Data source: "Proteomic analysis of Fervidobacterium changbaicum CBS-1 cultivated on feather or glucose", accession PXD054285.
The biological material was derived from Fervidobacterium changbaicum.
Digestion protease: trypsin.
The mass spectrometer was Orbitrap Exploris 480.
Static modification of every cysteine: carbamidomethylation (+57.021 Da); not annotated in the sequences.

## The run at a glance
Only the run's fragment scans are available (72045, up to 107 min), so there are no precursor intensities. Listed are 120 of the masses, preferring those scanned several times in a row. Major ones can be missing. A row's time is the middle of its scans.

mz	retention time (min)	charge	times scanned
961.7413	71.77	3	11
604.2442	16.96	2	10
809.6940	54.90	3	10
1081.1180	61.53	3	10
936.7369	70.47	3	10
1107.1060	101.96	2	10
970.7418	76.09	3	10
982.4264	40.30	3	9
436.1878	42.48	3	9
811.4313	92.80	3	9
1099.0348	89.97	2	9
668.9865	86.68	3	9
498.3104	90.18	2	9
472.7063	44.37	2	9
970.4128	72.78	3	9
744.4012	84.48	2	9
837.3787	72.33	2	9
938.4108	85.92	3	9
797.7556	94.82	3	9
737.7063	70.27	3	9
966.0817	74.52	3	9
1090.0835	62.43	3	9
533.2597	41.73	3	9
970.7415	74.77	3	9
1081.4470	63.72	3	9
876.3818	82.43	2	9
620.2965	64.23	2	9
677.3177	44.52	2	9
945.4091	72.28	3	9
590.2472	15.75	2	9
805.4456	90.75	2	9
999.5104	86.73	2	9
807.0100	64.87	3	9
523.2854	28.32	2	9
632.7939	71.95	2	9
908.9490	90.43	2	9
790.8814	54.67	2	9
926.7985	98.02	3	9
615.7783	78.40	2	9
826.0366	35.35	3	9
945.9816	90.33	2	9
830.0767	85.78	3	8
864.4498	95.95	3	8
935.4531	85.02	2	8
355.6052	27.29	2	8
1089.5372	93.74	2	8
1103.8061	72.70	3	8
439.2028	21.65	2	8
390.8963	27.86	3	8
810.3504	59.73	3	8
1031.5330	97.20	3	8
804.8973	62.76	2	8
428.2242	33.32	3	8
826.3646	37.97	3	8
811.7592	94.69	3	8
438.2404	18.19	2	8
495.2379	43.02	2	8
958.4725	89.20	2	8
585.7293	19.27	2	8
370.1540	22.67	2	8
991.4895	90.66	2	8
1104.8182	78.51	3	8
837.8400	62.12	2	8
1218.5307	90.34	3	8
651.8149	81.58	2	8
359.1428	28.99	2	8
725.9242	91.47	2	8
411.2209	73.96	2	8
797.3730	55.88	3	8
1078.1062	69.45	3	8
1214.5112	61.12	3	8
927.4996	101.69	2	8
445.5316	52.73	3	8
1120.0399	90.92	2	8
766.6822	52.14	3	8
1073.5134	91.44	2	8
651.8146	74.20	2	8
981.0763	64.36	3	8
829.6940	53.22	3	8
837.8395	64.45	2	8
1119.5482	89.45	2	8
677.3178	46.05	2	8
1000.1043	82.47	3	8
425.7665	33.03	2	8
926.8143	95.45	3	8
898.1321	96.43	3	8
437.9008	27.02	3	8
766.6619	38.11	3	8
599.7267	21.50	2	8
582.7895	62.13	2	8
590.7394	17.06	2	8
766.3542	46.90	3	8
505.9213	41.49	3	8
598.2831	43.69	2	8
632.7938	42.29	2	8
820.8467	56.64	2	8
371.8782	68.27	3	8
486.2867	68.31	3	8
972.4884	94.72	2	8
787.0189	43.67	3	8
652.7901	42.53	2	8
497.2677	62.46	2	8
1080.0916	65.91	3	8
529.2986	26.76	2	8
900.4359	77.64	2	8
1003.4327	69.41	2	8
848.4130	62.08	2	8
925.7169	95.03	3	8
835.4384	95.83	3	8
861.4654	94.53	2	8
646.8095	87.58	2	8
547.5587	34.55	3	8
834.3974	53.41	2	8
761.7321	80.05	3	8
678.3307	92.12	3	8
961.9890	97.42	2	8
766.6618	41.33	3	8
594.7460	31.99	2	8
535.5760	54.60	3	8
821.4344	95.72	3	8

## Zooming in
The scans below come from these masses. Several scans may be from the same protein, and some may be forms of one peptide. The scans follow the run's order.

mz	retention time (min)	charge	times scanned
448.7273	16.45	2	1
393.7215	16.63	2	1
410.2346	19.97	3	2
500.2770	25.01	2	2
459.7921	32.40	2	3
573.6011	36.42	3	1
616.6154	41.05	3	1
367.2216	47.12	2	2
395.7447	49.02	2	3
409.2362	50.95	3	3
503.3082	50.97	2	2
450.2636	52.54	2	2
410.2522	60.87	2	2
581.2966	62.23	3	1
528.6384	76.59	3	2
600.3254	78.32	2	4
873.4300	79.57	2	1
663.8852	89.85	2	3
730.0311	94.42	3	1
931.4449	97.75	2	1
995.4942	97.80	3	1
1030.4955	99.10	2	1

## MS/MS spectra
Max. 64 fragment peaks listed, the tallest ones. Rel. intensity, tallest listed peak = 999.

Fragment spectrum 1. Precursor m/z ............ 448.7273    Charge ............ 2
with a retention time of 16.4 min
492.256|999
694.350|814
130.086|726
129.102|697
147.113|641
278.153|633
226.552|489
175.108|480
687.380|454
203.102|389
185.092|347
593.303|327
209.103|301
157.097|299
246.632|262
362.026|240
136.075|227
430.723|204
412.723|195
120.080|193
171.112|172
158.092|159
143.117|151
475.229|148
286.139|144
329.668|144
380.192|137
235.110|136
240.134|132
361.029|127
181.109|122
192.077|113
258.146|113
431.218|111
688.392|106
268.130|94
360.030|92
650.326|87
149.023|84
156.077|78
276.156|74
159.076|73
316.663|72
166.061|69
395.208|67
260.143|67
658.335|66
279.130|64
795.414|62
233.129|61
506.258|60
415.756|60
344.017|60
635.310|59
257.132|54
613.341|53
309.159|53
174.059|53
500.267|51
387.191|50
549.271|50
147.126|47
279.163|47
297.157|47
Labelled peaks: 136.075: Imm-Y, 158.092: y1-NH3, 175.108: a2, 185.092: b2-H2O, 203.102: b2, 246.632: y4 2+, 276.156: a3, 286.139: b3-H2O, 297.157: y5 2+, 387.191: b4-H2O, 395.208: y3, 475.229: y4-NH3, 492.256: y4, 593.303: y5, 694.350: y6
First choice: TTTTPYGR 0.98

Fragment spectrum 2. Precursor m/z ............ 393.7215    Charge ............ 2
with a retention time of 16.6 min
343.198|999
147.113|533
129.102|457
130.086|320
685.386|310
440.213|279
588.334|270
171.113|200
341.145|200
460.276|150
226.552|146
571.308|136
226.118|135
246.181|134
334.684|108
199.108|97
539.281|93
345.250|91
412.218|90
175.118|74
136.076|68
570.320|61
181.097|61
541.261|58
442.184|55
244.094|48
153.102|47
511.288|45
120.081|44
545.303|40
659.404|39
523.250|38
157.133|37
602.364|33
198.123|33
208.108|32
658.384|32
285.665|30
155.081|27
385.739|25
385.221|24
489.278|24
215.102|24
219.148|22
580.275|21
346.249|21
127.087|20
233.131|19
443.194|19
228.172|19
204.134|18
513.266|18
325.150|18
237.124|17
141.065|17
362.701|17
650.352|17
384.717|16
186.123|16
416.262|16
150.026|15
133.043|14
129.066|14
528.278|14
Labelled peaks: 129.102: y1-H2O, 130.086: y1-NH3, 147.113: y1, 171.113: a2, 181.097: b2-H2O, 198.123: int(PQ-CO), 199.108: b2, 215.102: int(DV), 226.118: int(PQ), 228.172: y2-H2O, 244.094: int(QD), 246.181: y2, 285.665: y5-H2O 2+, 334.684: y6-NH3 2+, 341.145: int(PQD), 343.198: y6 2+, 345.250: y3, 384.717: precursor-H2O 2+, 440.213: int(PQDV), 460.276: y4, 513.266: a5, 523.250: b5-H2O, 539.281: int(PQDVV), 541.261: b5, 570.320: y5-H2O, 571.308: y5-NH3, 588.334: y5, 685.386: y6
First choice: TPQDVVK 0.99

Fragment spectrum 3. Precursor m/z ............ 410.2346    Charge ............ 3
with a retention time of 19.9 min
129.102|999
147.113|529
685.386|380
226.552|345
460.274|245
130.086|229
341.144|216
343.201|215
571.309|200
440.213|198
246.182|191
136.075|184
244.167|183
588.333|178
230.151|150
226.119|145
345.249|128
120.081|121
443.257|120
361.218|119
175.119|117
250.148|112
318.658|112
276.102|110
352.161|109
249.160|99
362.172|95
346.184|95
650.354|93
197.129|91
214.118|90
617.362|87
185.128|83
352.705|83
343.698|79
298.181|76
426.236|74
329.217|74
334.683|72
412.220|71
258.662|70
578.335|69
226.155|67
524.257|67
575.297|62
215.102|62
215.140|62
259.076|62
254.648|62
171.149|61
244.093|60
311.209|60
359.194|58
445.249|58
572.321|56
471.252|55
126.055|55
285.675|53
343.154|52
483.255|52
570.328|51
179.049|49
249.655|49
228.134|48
Against scan 2, the neutral mass is about 442.25 Da heavier. Recurring here: scan 2's y1, y2, y3, y4, y5, y6 and y6 2+.
Labelled peaks: 129.102: y1-H2O, 130.086: y1-NH3, 147.113: y1, 230.151: b2, 246.182: y2, 311.209: b3-H2O, 329.217: b3, 334.683: y6-NH3 2+, 341.144: int(PQD), 343.201: y6 2+, 345.249: y3, 412.220: int(VNTP), 426.236: b4-NH3, 440.213: int(PQDV), 443.257: b4, 460.274: y4, 483.255: b9-H2O 2+, 570.328: y5-H2O, 571.309: y5-NH3, 588.333: y5, 685.386: y6
First choice: TKVNTPQDVVK 0.99

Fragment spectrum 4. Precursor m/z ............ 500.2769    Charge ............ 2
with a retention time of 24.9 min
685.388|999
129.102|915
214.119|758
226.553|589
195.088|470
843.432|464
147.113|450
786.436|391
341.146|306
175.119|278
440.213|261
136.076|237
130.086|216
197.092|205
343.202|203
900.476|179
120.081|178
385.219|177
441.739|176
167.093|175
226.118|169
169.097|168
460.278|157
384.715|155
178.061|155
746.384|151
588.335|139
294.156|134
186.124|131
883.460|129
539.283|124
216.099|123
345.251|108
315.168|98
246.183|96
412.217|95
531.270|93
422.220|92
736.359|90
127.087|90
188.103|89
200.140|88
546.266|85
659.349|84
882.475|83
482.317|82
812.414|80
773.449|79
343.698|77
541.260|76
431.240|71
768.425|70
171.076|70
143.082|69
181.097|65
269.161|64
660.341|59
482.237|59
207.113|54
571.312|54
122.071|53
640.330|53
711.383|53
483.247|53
Relative to scan 2, the neutral mass is about 213.11 Da heavier. The peaks in common include scan 2's y1, y2, y3, y4, y5, y6 and y6 2+. Shifted by that mass: that scan's b2 to 412.217 (b4 here).
Labelled peaks: 129.102: y1-H2O, 130.086: y1-NH3, 147.113: y1, 186.124: a2, 188.103: int(NT-CO), 197.092: b2-NH3, 214.119: b2, 216.099: int(NT), 226.118: int(PQ), 246.183: y2, 315.168: b3, 341.146: int(PQD), 343.202: y6 2+, 345.251: y3, 384.715: y7-H2O 2+, 412.217: b4, 440.213: int(PQDV), 441.739: y8-H2O 2+, 460.278: y4, 539.283: int(PQDVV), 571.312: y5-NH3, 588.335: y5, 685.388: y6, 736.359: b7-H2O, 768.425: y7-H2O, 786.436: y7, 882.475: y8-H2O, 883.460: y8-NH3, 900.476: y8
First choice: VNTPQDVVK 0.99

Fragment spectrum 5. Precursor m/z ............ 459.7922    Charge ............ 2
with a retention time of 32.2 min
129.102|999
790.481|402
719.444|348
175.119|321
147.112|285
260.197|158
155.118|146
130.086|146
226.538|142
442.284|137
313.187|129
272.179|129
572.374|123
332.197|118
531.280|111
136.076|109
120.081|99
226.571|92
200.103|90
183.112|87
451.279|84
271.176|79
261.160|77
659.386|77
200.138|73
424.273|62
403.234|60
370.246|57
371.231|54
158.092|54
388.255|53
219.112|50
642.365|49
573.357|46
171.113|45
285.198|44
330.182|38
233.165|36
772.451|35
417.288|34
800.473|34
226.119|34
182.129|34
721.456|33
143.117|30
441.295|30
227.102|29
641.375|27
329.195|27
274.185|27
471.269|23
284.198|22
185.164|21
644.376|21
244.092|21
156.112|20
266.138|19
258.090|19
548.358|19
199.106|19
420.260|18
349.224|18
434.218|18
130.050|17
Labelled peaks: 120.081: Imm-F, 129.102: y1-H2O, 130.086: y1-NH3, 147.112: y1, 182.129: b2-H2O, 183.112: b2-NH3, 200.138: b2, 260.197: y2, 313.187: int(LAQ), 329.195: b3-H2O, 330.182: b3-NH3, 332.197: int(AFL), 370.246: y3-H2O, 371.231: y3-NH3, 388.255: y3, 403.234: int(AFLA), 442.284: b4-H2O, 451.279: precursor-NH3 2+, 572.374: y5, 641.375: b6-H2O, 642.365: b6-NH3, 659.386: b6, 719.444: y6, 790.481: y7
First choice: KAFLAQIK 0.99

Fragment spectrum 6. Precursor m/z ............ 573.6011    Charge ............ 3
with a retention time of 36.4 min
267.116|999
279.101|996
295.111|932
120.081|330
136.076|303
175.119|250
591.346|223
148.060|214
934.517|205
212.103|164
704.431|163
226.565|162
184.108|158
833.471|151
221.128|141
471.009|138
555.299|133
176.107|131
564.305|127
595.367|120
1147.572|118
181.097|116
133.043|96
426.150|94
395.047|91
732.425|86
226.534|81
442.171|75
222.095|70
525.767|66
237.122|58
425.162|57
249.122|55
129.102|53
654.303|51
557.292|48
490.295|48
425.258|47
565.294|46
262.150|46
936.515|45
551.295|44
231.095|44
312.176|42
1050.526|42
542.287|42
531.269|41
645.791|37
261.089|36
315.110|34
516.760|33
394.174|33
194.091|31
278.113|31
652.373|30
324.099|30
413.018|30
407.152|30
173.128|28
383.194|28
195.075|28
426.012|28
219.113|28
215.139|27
Labelled peaks: 120.081: Imm-F, 133.043: Imm-C(cam), 136.076: Imm-Y, 175.119: y1, 221.128: a2, 249.122: b2, 312.176: y2, 315.110: int(CPG), 394.174: b3-H2O, 425.258: y3, 516.760: y9-H2O 2+, 525.767: y9 2+, 565.294: y10-H2O 2+, 595.367: y5, 645.791: y11-NH3 2+, 654.303: y11 2+, 732.425: y6, 833.471: y7, 1050.526: y9, 1147.572: y10
First choice: FTYCPGCTHGIIHR 0.99

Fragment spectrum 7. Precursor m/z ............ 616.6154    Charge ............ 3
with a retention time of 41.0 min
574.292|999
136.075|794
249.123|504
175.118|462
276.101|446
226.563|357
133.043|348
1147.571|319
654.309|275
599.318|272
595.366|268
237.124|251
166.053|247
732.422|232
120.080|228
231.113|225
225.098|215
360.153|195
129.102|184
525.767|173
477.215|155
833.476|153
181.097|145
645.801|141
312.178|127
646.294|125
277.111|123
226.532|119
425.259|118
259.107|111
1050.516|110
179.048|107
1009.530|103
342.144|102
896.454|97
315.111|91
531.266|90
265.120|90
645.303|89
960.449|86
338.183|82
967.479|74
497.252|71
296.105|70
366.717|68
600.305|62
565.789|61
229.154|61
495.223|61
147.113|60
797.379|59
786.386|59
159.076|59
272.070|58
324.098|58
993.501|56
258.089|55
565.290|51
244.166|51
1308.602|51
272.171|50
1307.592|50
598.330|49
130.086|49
Against scan 6, this peptide measures about 129.04 Da heavier. The peaks in common include scan 6's y3, y5, y6, y7, y9, y9 2+, y10 and y11 2+.
Labelled peaks: 120.080: Imm-F, 133.043: Imm-C(cam), 136.075: Imm-Y, 175.118: y1, 237.124: int(TY-CO), 249.123: a2, 258.089: int(CP), 259.107: b2-H2O, 265.120: int(TY), 296.105: int(YC-CO), 312.178: y2, 315.111: int(CPG), 324.098: int(YC), 360.153: b3-H2O, 366.717: y6 2+, 425.259: y3, 497.252: y8 2+, 525.767: y9 2+, 565.290: y10-H2O 2+, 565.789: y10-NH3 2+, 574.292: y10 2+, 595.366: y5, 645.303: y11-H2O 2+, 645.801: y11-NH3 2+, 654.309: y11 2+, 732.422: y6, 833.476: y7, 993.501: y8, 1050.516: y9, 1147.571: y10, 1307.592: y11, 1308.602: y11 13C
First choice: EFTYCPGCTHGIIHR 0.99

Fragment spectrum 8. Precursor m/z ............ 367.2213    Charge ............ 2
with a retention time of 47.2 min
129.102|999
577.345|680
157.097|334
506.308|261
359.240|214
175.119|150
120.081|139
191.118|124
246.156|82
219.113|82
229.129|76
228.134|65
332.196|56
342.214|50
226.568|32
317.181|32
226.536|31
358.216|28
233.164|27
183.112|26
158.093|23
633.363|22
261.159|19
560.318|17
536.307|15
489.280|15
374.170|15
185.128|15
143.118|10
Labelled peaks: 120.081: Imm-F, 129.102: a2, 157.097: b2, 158.093: y1-NH3, 175.119: y1, 185.128: int(LA), 191.118: int(AF-CO), 219.113: int(AF), 228.134: b3, 229.129: y2-NH3, 233.164: int(FL-CO), 246.156: y2, 261.159: int(FL), 332.196: int(AFL), 342.214: y3-NH3, 358.216: precursor-H2O 2+, 359.240: y3, 489.280: y4-NH3, 506.308: y4, 560.318: y5-NH3, 577.345: y5
First choice: GVAFLAR 0.99

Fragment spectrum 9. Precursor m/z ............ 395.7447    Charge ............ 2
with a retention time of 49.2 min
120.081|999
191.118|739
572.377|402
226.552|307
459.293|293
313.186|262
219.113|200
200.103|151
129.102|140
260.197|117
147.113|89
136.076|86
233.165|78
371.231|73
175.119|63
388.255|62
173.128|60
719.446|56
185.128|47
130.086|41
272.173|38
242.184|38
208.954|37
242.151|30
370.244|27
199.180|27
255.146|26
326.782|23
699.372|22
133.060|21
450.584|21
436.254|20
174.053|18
Against scan 5, this peptide measures about 128.09 Da lighter. Shared peaks include scan 5's y1, y2, y3, y5 and y6.
Labelled peaks: 120.081: Imm-F, 129.102: y1-H2O, 130.086: y1-NH3, 147.113: y1, 185.128: int(LA), 191.118: a2, 200.103: int(AQ), 219.113: b2, 242.151: int(QI), 242.184: y2-H2O, 260.197: y2, 313.186: int(LAQ), 370.244: y3-H2O, 371.231: y3-NH3, 388.255: y3, 459.293: y4, 572.377: y5, 719.446: y6
First choice: AFLAQIK 0.99

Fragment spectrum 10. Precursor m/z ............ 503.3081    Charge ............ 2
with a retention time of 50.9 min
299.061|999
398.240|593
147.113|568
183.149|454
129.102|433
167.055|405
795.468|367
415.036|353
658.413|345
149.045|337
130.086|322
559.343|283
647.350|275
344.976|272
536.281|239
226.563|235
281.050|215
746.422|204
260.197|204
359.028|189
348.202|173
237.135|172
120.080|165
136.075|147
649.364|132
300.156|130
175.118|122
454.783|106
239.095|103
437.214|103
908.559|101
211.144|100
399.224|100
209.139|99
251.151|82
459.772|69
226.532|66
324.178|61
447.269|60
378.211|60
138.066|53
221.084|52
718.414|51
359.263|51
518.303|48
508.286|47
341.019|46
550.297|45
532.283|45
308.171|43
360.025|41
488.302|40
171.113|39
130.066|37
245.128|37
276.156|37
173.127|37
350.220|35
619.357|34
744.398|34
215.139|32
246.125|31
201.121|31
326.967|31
Labelled peaks: 129.102: y1-H2O, 130.086: y1-NH3, 147.113: y1, 171.113: int(VA), 183.149: a2, 209.139: int(HV-CO), 211.144: b2, 237.135: int(HV), 251.151: int(LH), 260.197: y2, 300.156: int(VAE), 308.171: int(HVA), 324.178: b6 2+, 348.202: b3, 350.220: int(LHV), 359.263: y3, 398.240: y7 2+, 399.224: int(VAEV), 437.214: int(HVAE), 447.269: b4, 454.783: y8 2+, 488.302: y4, 518.303: b5, 559.343: y5, 619.357: a6, 647.350: b6, 658.413: y6, 746.422: b7, 795.468: y7, 908.559: y8
First choice: PLHVAEVIK 0.99

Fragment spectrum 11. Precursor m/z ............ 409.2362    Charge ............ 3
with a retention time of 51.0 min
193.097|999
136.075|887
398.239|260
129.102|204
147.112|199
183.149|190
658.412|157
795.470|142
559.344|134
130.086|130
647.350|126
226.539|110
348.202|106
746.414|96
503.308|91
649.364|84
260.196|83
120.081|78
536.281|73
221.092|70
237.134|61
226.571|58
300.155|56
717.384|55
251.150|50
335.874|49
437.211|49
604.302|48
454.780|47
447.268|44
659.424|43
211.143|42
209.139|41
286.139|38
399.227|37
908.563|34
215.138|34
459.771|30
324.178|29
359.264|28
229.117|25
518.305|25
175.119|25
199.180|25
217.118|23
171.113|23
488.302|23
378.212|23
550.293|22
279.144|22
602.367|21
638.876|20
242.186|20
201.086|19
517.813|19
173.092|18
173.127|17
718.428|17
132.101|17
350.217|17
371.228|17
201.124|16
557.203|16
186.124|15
Compared with scan 10, the neutral mass is about 220.09 Da heavier. Shared peaks include scan 10's y2, y3, y4, y5, y6, y7, y7 2+ and y8 2+.
Labelled peaks: 129.102: y1-H2O, 130.086: y1-NH3, 136.075: Imm-Y, 147.112: y1, 171.113: int(VA), 173.092: int(AE-CO), 183.149: int(PL-CO), 193.097: a2, 201.086: int(AE), 201.124: int(EV-CO), 209.139: int(HV-CO), 211.143: int(PL), 221.092: b2, 229.117: int(EV), 237.134: int(HV), 242.186: y2-H2O, 251.150: int(LH), 260.196: y2, 300.155: int(VAE), 335.874: y9 3+, 348.202: int(PLH), 350.217: int(LHV), 359.264: y3, 398.239: y7 2+, 437.211: int(HVAE), 447.268: int(PLHV), 454.780: y8 2+, 488.302: y4, 503.308: y9 2+, 518.305: int(PLHVA), 559.344: y5, 647.350: int(PLHVAE), 658.412: y6, 795.470: y7
First choice: GYPLHVAEVIK 0.99

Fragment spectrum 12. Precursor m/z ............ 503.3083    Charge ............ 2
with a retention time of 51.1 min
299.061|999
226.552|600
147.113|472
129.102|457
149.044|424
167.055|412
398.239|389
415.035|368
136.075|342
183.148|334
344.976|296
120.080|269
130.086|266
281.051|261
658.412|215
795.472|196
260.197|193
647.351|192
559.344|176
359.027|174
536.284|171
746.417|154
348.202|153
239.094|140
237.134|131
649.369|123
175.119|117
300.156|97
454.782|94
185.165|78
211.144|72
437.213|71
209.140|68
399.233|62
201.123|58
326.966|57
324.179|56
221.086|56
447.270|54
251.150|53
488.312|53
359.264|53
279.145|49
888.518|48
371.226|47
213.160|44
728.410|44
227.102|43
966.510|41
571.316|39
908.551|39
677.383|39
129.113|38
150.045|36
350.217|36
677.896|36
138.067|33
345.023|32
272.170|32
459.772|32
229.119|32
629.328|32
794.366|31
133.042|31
The same precursor as scan 10 and at about the same time. Shared peaks include scan 10's y3, y4, y5, y6, y7, y7 2+, y8 and y8 2+.
Labelled peaks: 129.102: y1-H2O, 130.086: y1-NH3, 147.113: y1, 183.148: a2, 211.144: b2, 260.197: y2, 300.156: int(VAE), 324.179: b6 2+, 348.202: b3, 350.217: int(LHV), 359.264: y3, 398.239: y7 2+, 437.213: int(HVAE), 447.270: b4, 454.782: y8 2+, 488.312: y4, 559.344: y5, 647.351: b6, 658.412: y6, 728.410: b7-H2O, 746.417: b7, 795.472: y7, 908.551: y8
First choice: PLHVAEVIK 0.99

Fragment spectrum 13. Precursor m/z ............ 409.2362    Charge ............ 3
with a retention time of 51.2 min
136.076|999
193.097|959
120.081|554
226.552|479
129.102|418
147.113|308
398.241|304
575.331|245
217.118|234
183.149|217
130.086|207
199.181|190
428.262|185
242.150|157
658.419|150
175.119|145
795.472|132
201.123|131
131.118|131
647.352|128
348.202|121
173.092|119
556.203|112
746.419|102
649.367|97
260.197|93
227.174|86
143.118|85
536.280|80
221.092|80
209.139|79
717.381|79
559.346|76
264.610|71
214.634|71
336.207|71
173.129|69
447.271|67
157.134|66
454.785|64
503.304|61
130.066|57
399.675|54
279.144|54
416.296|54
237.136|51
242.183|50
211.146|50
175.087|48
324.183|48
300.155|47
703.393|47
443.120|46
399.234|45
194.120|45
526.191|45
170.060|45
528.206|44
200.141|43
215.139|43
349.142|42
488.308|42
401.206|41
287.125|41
Same precursor as scan 11 and at about the same time. Shared peaks include scan 11's y2, y4, y5, y6, y7, y7 2+, y8 2+ and y9 2+.
Labelled peaks: 129.102: y1-H2O, 130.086: y1-NH3, 136.076: Imm-Y, 147.113: y1, 193.097: a2, 221.092: b2, 260.197: y2, 300.155: int(VAE), 348.202: int(PLH), 398.241: y7 2+, 447.271: int(PLHV), 454.785: y8 2+, 488.308: y4, 503.304: y9 2+, 559.346: y5, 647.352: int(PLHVAE), 658.419: y6, 795.472: y7
First choice: GYPLHVAEVIK 0.99

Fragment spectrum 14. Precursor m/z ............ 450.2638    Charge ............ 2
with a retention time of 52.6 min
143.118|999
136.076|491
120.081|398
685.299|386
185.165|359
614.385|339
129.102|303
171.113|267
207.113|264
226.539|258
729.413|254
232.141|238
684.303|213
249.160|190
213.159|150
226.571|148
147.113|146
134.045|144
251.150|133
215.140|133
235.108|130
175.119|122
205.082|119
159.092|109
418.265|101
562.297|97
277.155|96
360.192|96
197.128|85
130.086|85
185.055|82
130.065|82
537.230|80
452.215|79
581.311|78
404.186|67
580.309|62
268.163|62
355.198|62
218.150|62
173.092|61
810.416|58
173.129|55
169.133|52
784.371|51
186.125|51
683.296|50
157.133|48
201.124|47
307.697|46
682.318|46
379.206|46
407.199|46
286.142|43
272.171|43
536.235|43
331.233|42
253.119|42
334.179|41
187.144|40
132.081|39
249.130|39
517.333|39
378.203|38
Labelled peaks: 129.102: y1-H2O, 130.086: y1-NH3, 143.118: a2, 147.113: y1, 171.113: b2, 201.124: y4-NH3 2+, 286.142: b3, 307.697: y6 2+, 331.233: y3, 355.198: int(PVSA), 418.265: y4, 517.333: y5, 614.385: y6, 729.413: y7
First choice: GIDPVSALK 0.98

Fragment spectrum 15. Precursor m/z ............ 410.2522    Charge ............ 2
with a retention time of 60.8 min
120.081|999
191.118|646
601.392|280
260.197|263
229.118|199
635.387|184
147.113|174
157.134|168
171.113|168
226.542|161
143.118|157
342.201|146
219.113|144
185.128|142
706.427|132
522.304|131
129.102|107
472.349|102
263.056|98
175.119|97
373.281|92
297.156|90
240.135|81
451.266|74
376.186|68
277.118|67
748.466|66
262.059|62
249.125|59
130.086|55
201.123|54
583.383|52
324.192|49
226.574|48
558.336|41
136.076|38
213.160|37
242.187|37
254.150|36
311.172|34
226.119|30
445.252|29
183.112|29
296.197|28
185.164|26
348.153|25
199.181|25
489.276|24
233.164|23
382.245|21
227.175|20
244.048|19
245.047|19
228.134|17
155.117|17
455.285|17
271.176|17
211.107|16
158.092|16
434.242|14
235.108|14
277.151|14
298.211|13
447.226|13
Labelled peaks: 120.081: Imm-F, 129.102: y1-H2O, 130.086: y1-NH3, 147.113: y1, 185.164: int(VI-CO), 191.118: a2, 199.181: int(IL-CO), 201.123: int(EV-CO), 211.107: int(EV-H2O), 213.160: int(VI), 219.113: b2, 227.175: int(IL), 229.118: int(EV), 242.187: y2-H2O, 249.125: int(FE-CO), 260.197: y2, 277.118: int(FE), 324.192: int(EVI-H2O), 342.201: int(EVI), 348.153: b3, 373.281: y3, 376.186: int(FEV), 447.226: b4, 455.285: int(EVIL), 472.349: y4, 583.383: y5-H2O, 601.392: y5, 748.466: y6
First choice: AFEVILK 0.99

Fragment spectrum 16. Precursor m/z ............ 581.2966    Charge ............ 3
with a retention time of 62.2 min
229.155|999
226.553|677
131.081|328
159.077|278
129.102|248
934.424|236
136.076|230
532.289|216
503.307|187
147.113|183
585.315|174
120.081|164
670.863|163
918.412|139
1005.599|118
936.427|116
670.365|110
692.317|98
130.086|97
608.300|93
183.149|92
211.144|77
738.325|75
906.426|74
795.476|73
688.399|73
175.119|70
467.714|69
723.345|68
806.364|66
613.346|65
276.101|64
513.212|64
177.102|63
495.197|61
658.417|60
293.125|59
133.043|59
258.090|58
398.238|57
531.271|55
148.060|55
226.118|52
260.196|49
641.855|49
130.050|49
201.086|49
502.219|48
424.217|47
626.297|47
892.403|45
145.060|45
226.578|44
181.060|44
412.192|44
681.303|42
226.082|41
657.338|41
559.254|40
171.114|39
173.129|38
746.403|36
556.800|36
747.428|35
Against scan 11, the neutral mass is about 516.18 Da heavier. The peaks in common include that scan's y1, y2, y6, y7, y7 2+ and y9 2+.
Labelled peaks: 129.102: y1-H2O, 130.086: y1-NH3, 131.081: a2, 136.076: Imm-Y, 147.113: y1, 159.077: b2, 260.196: y2, 398.238: y7 2+, 503.307: y9 2+, 613.346: y11 2+, 658.417: y6, 670.863: y12 2+, 692.317: b13 2+, 795.476: y7, 1005.599: y9
First choice: SAENDGYPLHVAEVIK 0.99

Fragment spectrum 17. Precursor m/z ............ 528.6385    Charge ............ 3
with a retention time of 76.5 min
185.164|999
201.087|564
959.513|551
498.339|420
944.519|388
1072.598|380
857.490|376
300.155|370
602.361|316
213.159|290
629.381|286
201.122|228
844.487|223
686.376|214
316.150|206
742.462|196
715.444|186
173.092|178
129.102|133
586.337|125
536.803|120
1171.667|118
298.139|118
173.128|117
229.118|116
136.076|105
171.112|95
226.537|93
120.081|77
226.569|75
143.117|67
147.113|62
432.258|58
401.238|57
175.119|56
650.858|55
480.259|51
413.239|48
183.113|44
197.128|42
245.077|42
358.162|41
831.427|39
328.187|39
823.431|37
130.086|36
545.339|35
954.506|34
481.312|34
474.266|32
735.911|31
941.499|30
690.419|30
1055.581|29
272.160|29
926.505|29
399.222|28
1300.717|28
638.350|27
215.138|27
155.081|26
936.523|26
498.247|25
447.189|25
Labelled peaks: 129.102: y1-H2O, 130.086: y1-NH3, 143.117: int(VA-CO), 147.113: y1, 171.112: int(VA), 173.092: int(AE-CO), 185.164: a2, 201.087: int(AE), 213.159: b2, 229.118: int(EV), 245.077: int(DE), 300.155: int(VAE), 328.187: int(VID), 358.162: int(IDE), 399.222: int(VAEV), 413.239: b4, 432.258: y3, 480.259: y8 2+, 536.803: y9 2+, 545.339: y4, 586.337: y10 2+, 602.361: y5, 650.858: y11 2+, 686.376: y12 2+, 715.444: y6, 735.911: y13 2+, 844.487: y7, 941.499: y8-H2O, 959.513: y8, 1055.581: y9-NH3, 1072.598: y9, 1171.667: y10, 1300.717: y11
First choice: LVAEVIDELGIREK 0.99
Probably co-isolated: LSDIMPILR, 2+, precursor 529.31. Ions: 175.119: y1, 201.122: b2, 316.150: b3, 498.339: y4, 629.381: y5, 742.462: y6, 857.490: y7, 944.519: y8

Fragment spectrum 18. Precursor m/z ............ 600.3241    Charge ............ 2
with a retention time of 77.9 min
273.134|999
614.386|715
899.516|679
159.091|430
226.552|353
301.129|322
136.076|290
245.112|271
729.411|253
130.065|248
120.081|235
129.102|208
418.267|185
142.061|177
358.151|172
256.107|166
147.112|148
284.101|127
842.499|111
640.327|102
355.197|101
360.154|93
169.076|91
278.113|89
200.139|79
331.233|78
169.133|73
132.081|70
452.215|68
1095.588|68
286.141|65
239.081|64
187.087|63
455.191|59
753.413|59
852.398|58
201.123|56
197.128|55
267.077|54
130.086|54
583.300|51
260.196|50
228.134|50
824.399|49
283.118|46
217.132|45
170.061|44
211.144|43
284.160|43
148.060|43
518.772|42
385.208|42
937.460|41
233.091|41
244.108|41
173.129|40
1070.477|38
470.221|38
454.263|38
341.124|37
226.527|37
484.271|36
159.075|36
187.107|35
Relative to scan 14, this peptide measures about 300.12 Da heavier. Recurring here: scan 14's y1, y3, y4, y6 and y7.
Labelled peaks: 129.102: y1-H2O, 130.086: y1-NH3, 147.112: y1, 159.075: int(SA), 159.091: Imm-W, 169.133: int(PV-CO), 187.107: int(VS), 197.128: int(PV), 244.108: int(WG), 260.196: y2, 273.134: a2, 283.118: b2-H2O, 284.101: b2-NH3, 284.160: int(PVS), 286.141: int(GID), 301.129: b2, 331.233: y3, 341.124: b3-NH3, 355.197: int(PVSA), 358.151: b3, 418.267: y4, 614.386: y6, 729.411: y7, 842.499: y8, 899.516: y9
First choice: NWGIDPVSALK 0.99

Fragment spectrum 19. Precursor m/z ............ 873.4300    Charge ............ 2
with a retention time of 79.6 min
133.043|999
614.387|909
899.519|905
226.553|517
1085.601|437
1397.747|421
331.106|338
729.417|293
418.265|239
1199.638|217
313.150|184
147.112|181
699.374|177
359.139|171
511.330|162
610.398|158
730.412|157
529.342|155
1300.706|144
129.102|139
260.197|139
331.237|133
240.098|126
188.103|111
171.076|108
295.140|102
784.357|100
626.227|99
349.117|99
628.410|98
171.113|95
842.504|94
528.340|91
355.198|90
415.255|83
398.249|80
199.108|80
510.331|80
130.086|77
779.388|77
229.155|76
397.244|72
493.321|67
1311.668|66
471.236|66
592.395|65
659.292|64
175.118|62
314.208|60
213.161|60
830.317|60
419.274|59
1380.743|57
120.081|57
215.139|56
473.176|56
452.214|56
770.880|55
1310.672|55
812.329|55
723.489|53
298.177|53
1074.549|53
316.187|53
Against scan 18, this peptide measures about 546.21 Da heavier. Recurring here: scan 18's y1, y2, y3, y4, y6, y7, y8 and y9.
Labelled peaks: 129.102: y1-H2O, 130.086: y1-NH3, 133.043: Imm-C(cam), 147.112: y1, 171.076: b2-H2O, 171.113: int(GI), 199.108: int(PT), 260.197: y2, 295.140: int(PTN-H2O), 313.150: int(PTN), 314.208: y3-NH3, 331.106: b3-H2O, 331.237: y3, 349.117: b3, 355.198: int(PVSA), 359.139: int(TCP), 418.265: y4, 471.236: int(NWGI), 614.387: y6, 699.374: y13 2+, 729.417: y7, 770.880: y14-NH3 2+, 779.388: y14 2+, 830.317: b7-NH3, 842.504: y8, 899.519: y9, 1085.601: y10, 1199.638: y11, 1300.706: y12, 1397.747: y13
First choice: STCPTNWGIDPVSALK 0.99

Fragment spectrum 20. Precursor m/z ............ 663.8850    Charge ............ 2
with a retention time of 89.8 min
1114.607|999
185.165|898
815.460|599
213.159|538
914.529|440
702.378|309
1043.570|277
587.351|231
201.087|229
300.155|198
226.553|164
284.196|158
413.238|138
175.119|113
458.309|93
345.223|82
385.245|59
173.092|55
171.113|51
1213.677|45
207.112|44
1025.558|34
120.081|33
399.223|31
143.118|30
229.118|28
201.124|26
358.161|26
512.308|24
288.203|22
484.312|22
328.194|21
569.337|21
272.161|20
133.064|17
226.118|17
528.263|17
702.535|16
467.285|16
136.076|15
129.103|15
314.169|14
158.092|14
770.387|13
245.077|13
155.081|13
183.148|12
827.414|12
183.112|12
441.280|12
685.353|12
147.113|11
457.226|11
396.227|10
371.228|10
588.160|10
Relative to scan 17, this peptide measures about 257.14 Da lighter. The peaks in common include scan 17's b2 and b4. Moved by the same mass: that scan's y3 to 175.119 (y1 here), y4 to 288.203 (y2 here), y5 to 345.223 (y3 here), y6 to 458.309 (y4 here), y7 to 587.351 (y5 here).
Labelled peaks: 143.118: int(VA-CO), 158.092: y1-NH3, 171.113: int(VA), 173.092: int(AE-CO), 175.119: y1, 185.165: a2, 201.087: int(AE), 201.124: int(EV-CO), 213.159: b2, 229.118: int(EV), 245.077: int(DE), 284.196: b3, 288.203: y2, 300.155: int(VAE), 328.194: y3-NH3, 345.223: y3, 358.161: int(IDE), 385.245: a4, 399.223: int(VAEV), 413.238: b4, 441.280: y4-NH3, 457.226: int(EVID), 458.309: y4, 484.312: a5, 512.308: b5, 569.337: y5-H2O, 587.351: y5, 685.353: y6-NH3, 702.378: y6, 815.460: y7, 914.529: y8, 1025.558: y9-H2O, 1043.570: y9, 1114.607: y10, 1213.677: y11
First choice: LVAEVIDELGIR 0.99

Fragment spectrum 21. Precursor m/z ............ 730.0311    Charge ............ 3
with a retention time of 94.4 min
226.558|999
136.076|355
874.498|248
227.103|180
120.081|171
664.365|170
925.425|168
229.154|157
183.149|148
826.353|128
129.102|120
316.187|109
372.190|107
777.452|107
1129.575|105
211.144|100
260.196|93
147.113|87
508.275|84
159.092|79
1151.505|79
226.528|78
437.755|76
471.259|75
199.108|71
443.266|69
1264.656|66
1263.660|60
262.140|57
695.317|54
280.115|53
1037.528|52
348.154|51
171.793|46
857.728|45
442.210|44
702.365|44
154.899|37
Labelled peaks: 120.081: Imm-F, 129.102: y1-H2O, 136.076: Imm-Y, 147.113: y1, 159.092: Imm-W, 183.149: int(PL-CO), 199.108: int(PE-CO), 211.144: int(PL), 227.103: int(PE), 262.140: y2, 348.154: b5 2+, 437.755: y8 2+, 508.275: y4, 664.365: y6, 695.317: b5, 777.452: y7, 826.353: b6, 874.498: y8, 925.425: b7, 1151.505: b9, 1263.660: y11, 1264.656: y11 13C
First choice: WLEEHMVPEYPLGVFVDK 0.99

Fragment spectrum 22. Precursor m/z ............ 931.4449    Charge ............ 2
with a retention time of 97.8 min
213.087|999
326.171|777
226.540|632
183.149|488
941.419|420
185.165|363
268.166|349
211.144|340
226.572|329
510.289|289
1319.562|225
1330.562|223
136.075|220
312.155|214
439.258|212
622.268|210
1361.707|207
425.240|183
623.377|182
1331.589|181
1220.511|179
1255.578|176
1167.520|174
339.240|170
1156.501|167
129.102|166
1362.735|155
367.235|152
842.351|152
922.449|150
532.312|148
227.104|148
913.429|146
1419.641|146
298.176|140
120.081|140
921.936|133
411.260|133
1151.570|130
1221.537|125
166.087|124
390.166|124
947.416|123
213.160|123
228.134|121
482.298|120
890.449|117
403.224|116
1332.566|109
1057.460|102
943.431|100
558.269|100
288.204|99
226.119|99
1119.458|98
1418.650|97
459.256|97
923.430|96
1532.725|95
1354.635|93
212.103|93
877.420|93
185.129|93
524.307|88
Labelled peaks: 120.081: Imm-F, 136.075: Imm-Y, 166.087: y1, 532.312: y5, 842.351: b6, 877.420: b7-CH4SO, 913.429: a7, 922.449: precursor-H2O 2+, 941.419: b7, 1167.520: b9, 1330.562: b10
First choice: WLEEHM[+15.9949]VPEYPLGVF 0.65

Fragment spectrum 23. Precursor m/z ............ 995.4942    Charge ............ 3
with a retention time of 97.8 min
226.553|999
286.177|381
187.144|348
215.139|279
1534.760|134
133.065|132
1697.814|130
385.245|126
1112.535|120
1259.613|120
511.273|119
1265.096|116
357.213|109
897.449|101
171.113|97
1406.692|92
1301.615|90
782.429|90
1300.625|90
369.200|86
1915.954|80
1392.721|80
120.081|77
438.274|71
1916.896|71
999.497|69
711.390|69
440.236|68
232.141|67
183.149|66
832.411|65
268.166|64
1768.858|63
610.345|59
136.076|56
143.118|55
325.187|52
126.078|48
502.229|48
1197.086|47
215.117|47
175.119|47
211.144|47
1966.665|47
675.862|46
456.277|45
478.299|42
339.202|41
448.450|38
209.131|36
Labelled peaks: 120.081: Imm-F, 136.076: Imm-Y, 143.118: int(AV-CO), 171.113: int(AV), 175.119: y1, 183.149: int(PI-CO), 187.144: a2, 211.144: int(PI), 215.117: y2-NH3, 215.139: b2, 232.141: y2, 268.166: b3-H2O, 286.177: b3, 339.202: int(AVAP), 369.200: y3, 385.245: b4, 438.274: b5-H2O, 440.236: y4, 456.277: b5, 511.273: y5, 610.345: y6, 711.390: y7, 782.429: y8, 897.449: y9, 1112.535: y11, 1259.613: y12, 1265.096: y23 2+, 1300.625: y24 2+, 1406.692: y13, 1534.760: y14, 1697.814: y15, 1768.858: y16
First choice: TIAVAPIGCSVFAYQFFNTDATVAAHGR 0.70; else TLAVAPIGCSVFAYQFFNTDATVAAHGR 0.25
I/L variants: identical fragment masses.

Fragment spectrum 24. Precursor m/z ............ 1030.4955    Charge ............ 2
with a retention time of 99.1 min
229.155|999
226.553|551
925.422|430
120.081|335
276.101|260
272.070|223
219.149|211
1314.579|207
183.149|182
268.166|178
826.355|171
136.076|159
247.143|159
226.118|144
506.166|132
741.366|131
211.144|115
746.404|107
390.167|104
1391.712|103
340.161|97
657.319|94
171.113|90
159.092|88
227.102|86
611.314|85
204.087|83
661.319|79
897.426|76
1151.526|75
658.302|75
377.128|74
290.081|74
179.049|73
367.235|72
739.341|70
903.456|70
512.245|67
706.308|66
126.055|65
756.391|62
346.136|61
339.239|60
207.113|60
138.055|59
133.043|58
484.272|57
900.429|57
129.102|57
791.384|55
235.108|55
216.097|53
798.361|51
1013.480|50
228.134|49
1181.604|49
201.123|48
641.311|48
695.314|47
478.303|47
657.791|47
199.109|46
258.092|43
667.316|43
Against scan 21, this peptide measures about 128.10 Da lighter. Recurring here: scan 21's b5, b6, b7 and b9. Moved by the same mass: that scan's y8 to 746.404 (y7 here).
Labelled peaks: 120.081: Imm-F, 136.076: Imm-Y, 159.092: Imm-W, 268.166: int(PLG), 367.235: int(PLGV), 390.167: int(PEY), 657.319: int(PEYPLG), 657.791: b10 2+, 667.316: a5, 695.314: b5, 706.308: b11 2+, 746.404: y7, 791.384: b13 2+, 798.361: a6, 826.355: b6, 897.426: a7, 925.422: b7, 1151.526: b9, 1314.579: b10
First choice: WLEEHMVPEYPLGVFVD 0.80

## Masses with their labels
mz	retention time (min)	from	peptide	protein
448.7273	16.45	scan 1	TTTTPYGR	2-oxoglutarate oxidoreductase (A0ABX5QQN8)
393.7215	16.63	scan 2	TPQDVVK	2-oxoglutarate oxidoreductase (A0ABX5QQN8)
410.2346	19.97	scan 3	TKVNTPQDVVK	2-oxoglutarate oxidoreductase (A0ABX5QQN8)
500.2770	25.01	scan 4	VNTPQDVVK	2-oxoglutarate oxidoreductase (A0ABX5QQN8)
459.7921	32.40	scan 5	KAFLAQIK	2-oxoglutarate oxidoreductase (A0ABX5QQN8)
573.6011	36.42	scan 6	FTYCPGCTHGIIHR	2-oxoglutarate oxidoreductase (A0ABX5QQN8)
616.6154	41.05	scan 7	EFTYCPGCTHGIIHR	2-oxoglutarate oxidoreductase (A0ABX5QQN8)
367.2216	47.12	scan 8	GVAFLAR	2-oxoglutarate oxidoreductase (A0ABX5QQN8)
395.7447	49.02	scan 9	AFLAQIK	2-oxoglutarate oxidoreductase (A0ABX5QQN8)
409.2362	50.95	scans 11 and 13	GYPLHVAEVIK	2-oxoglutarate oxidoreductase (A0ABX5QQN8)
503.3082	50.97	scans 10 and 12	PLHVAEVIK	2-oxoglutarate oxidoreductase (A0ABX5QQN8)
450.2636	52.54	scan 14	GIDPVSALK	2-oxoglutarate oxidoreductase (A0ABX5QQN8)
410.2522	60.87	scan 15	AFEVILK	2-oxoglutarate oxidoreductase (A0ABX5QQN8)
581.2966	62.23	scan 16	SAENDGYPLHVAEVIK	2-oxoglutarate oxidoreductase (A0ABX5QQN8)
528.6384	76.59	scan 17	LVAEVIDELGIREK	2-oxoglutarate oxidoreductase (A0ABX5QQN8)
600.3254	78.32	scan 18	NWGIDPVSALK	2-oxoglutarate oxidoreductase (A0ABX5QQN8)
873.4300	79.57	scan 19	STCPTNWGIDPVSALK	2-oxoglutarate oxidoreductase (A0ABX5QQN8)
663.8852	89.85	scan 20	LVAEVIDELGIR	2-oxoglutarate oxidoreductase (A0ABX5QQN8)
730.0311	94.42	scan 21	WLEEHMVPEYPLGVFVDK	2-oxoglutarate oxidoreductase (A0ABX5QQN8)
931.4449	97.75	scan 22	WLEEHM[+15.9949]VPEYPLGVF (uncertain)	2-oxoglutarate oxidoreductase (A0ABX5QQN8), if the peptide is right
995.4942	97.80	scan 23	TIAVAPIGCSVFAYQFFNTDATVAAHGR (I or L uncertain)	2-oxoglutarate oxidoreductase (A0ABX5QQN8)
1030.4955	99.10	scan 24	WLEEHMVPEYPLGVFVD (uncertain)	2-oxoglutarate oxidoreductase (A0ABX5QQN8), if the peptide is right

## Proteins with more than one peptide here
- Scans 1, 2, 3, 4, 5, 6, 7, 8, 9, 10, 11, 12, 13, 14, 15, 16, 17, 18, 19, 20, 21 and 23: 20 peptides of 2-oxoglutarate oxidoreductase (CBS1_01010, A0ABX5QQN8). These scans cover residues 2-8, 17-73, 144-167, 171-188, 195-202 and 213-246 of its 251 residues. Scans 22 and 24 may belong here too.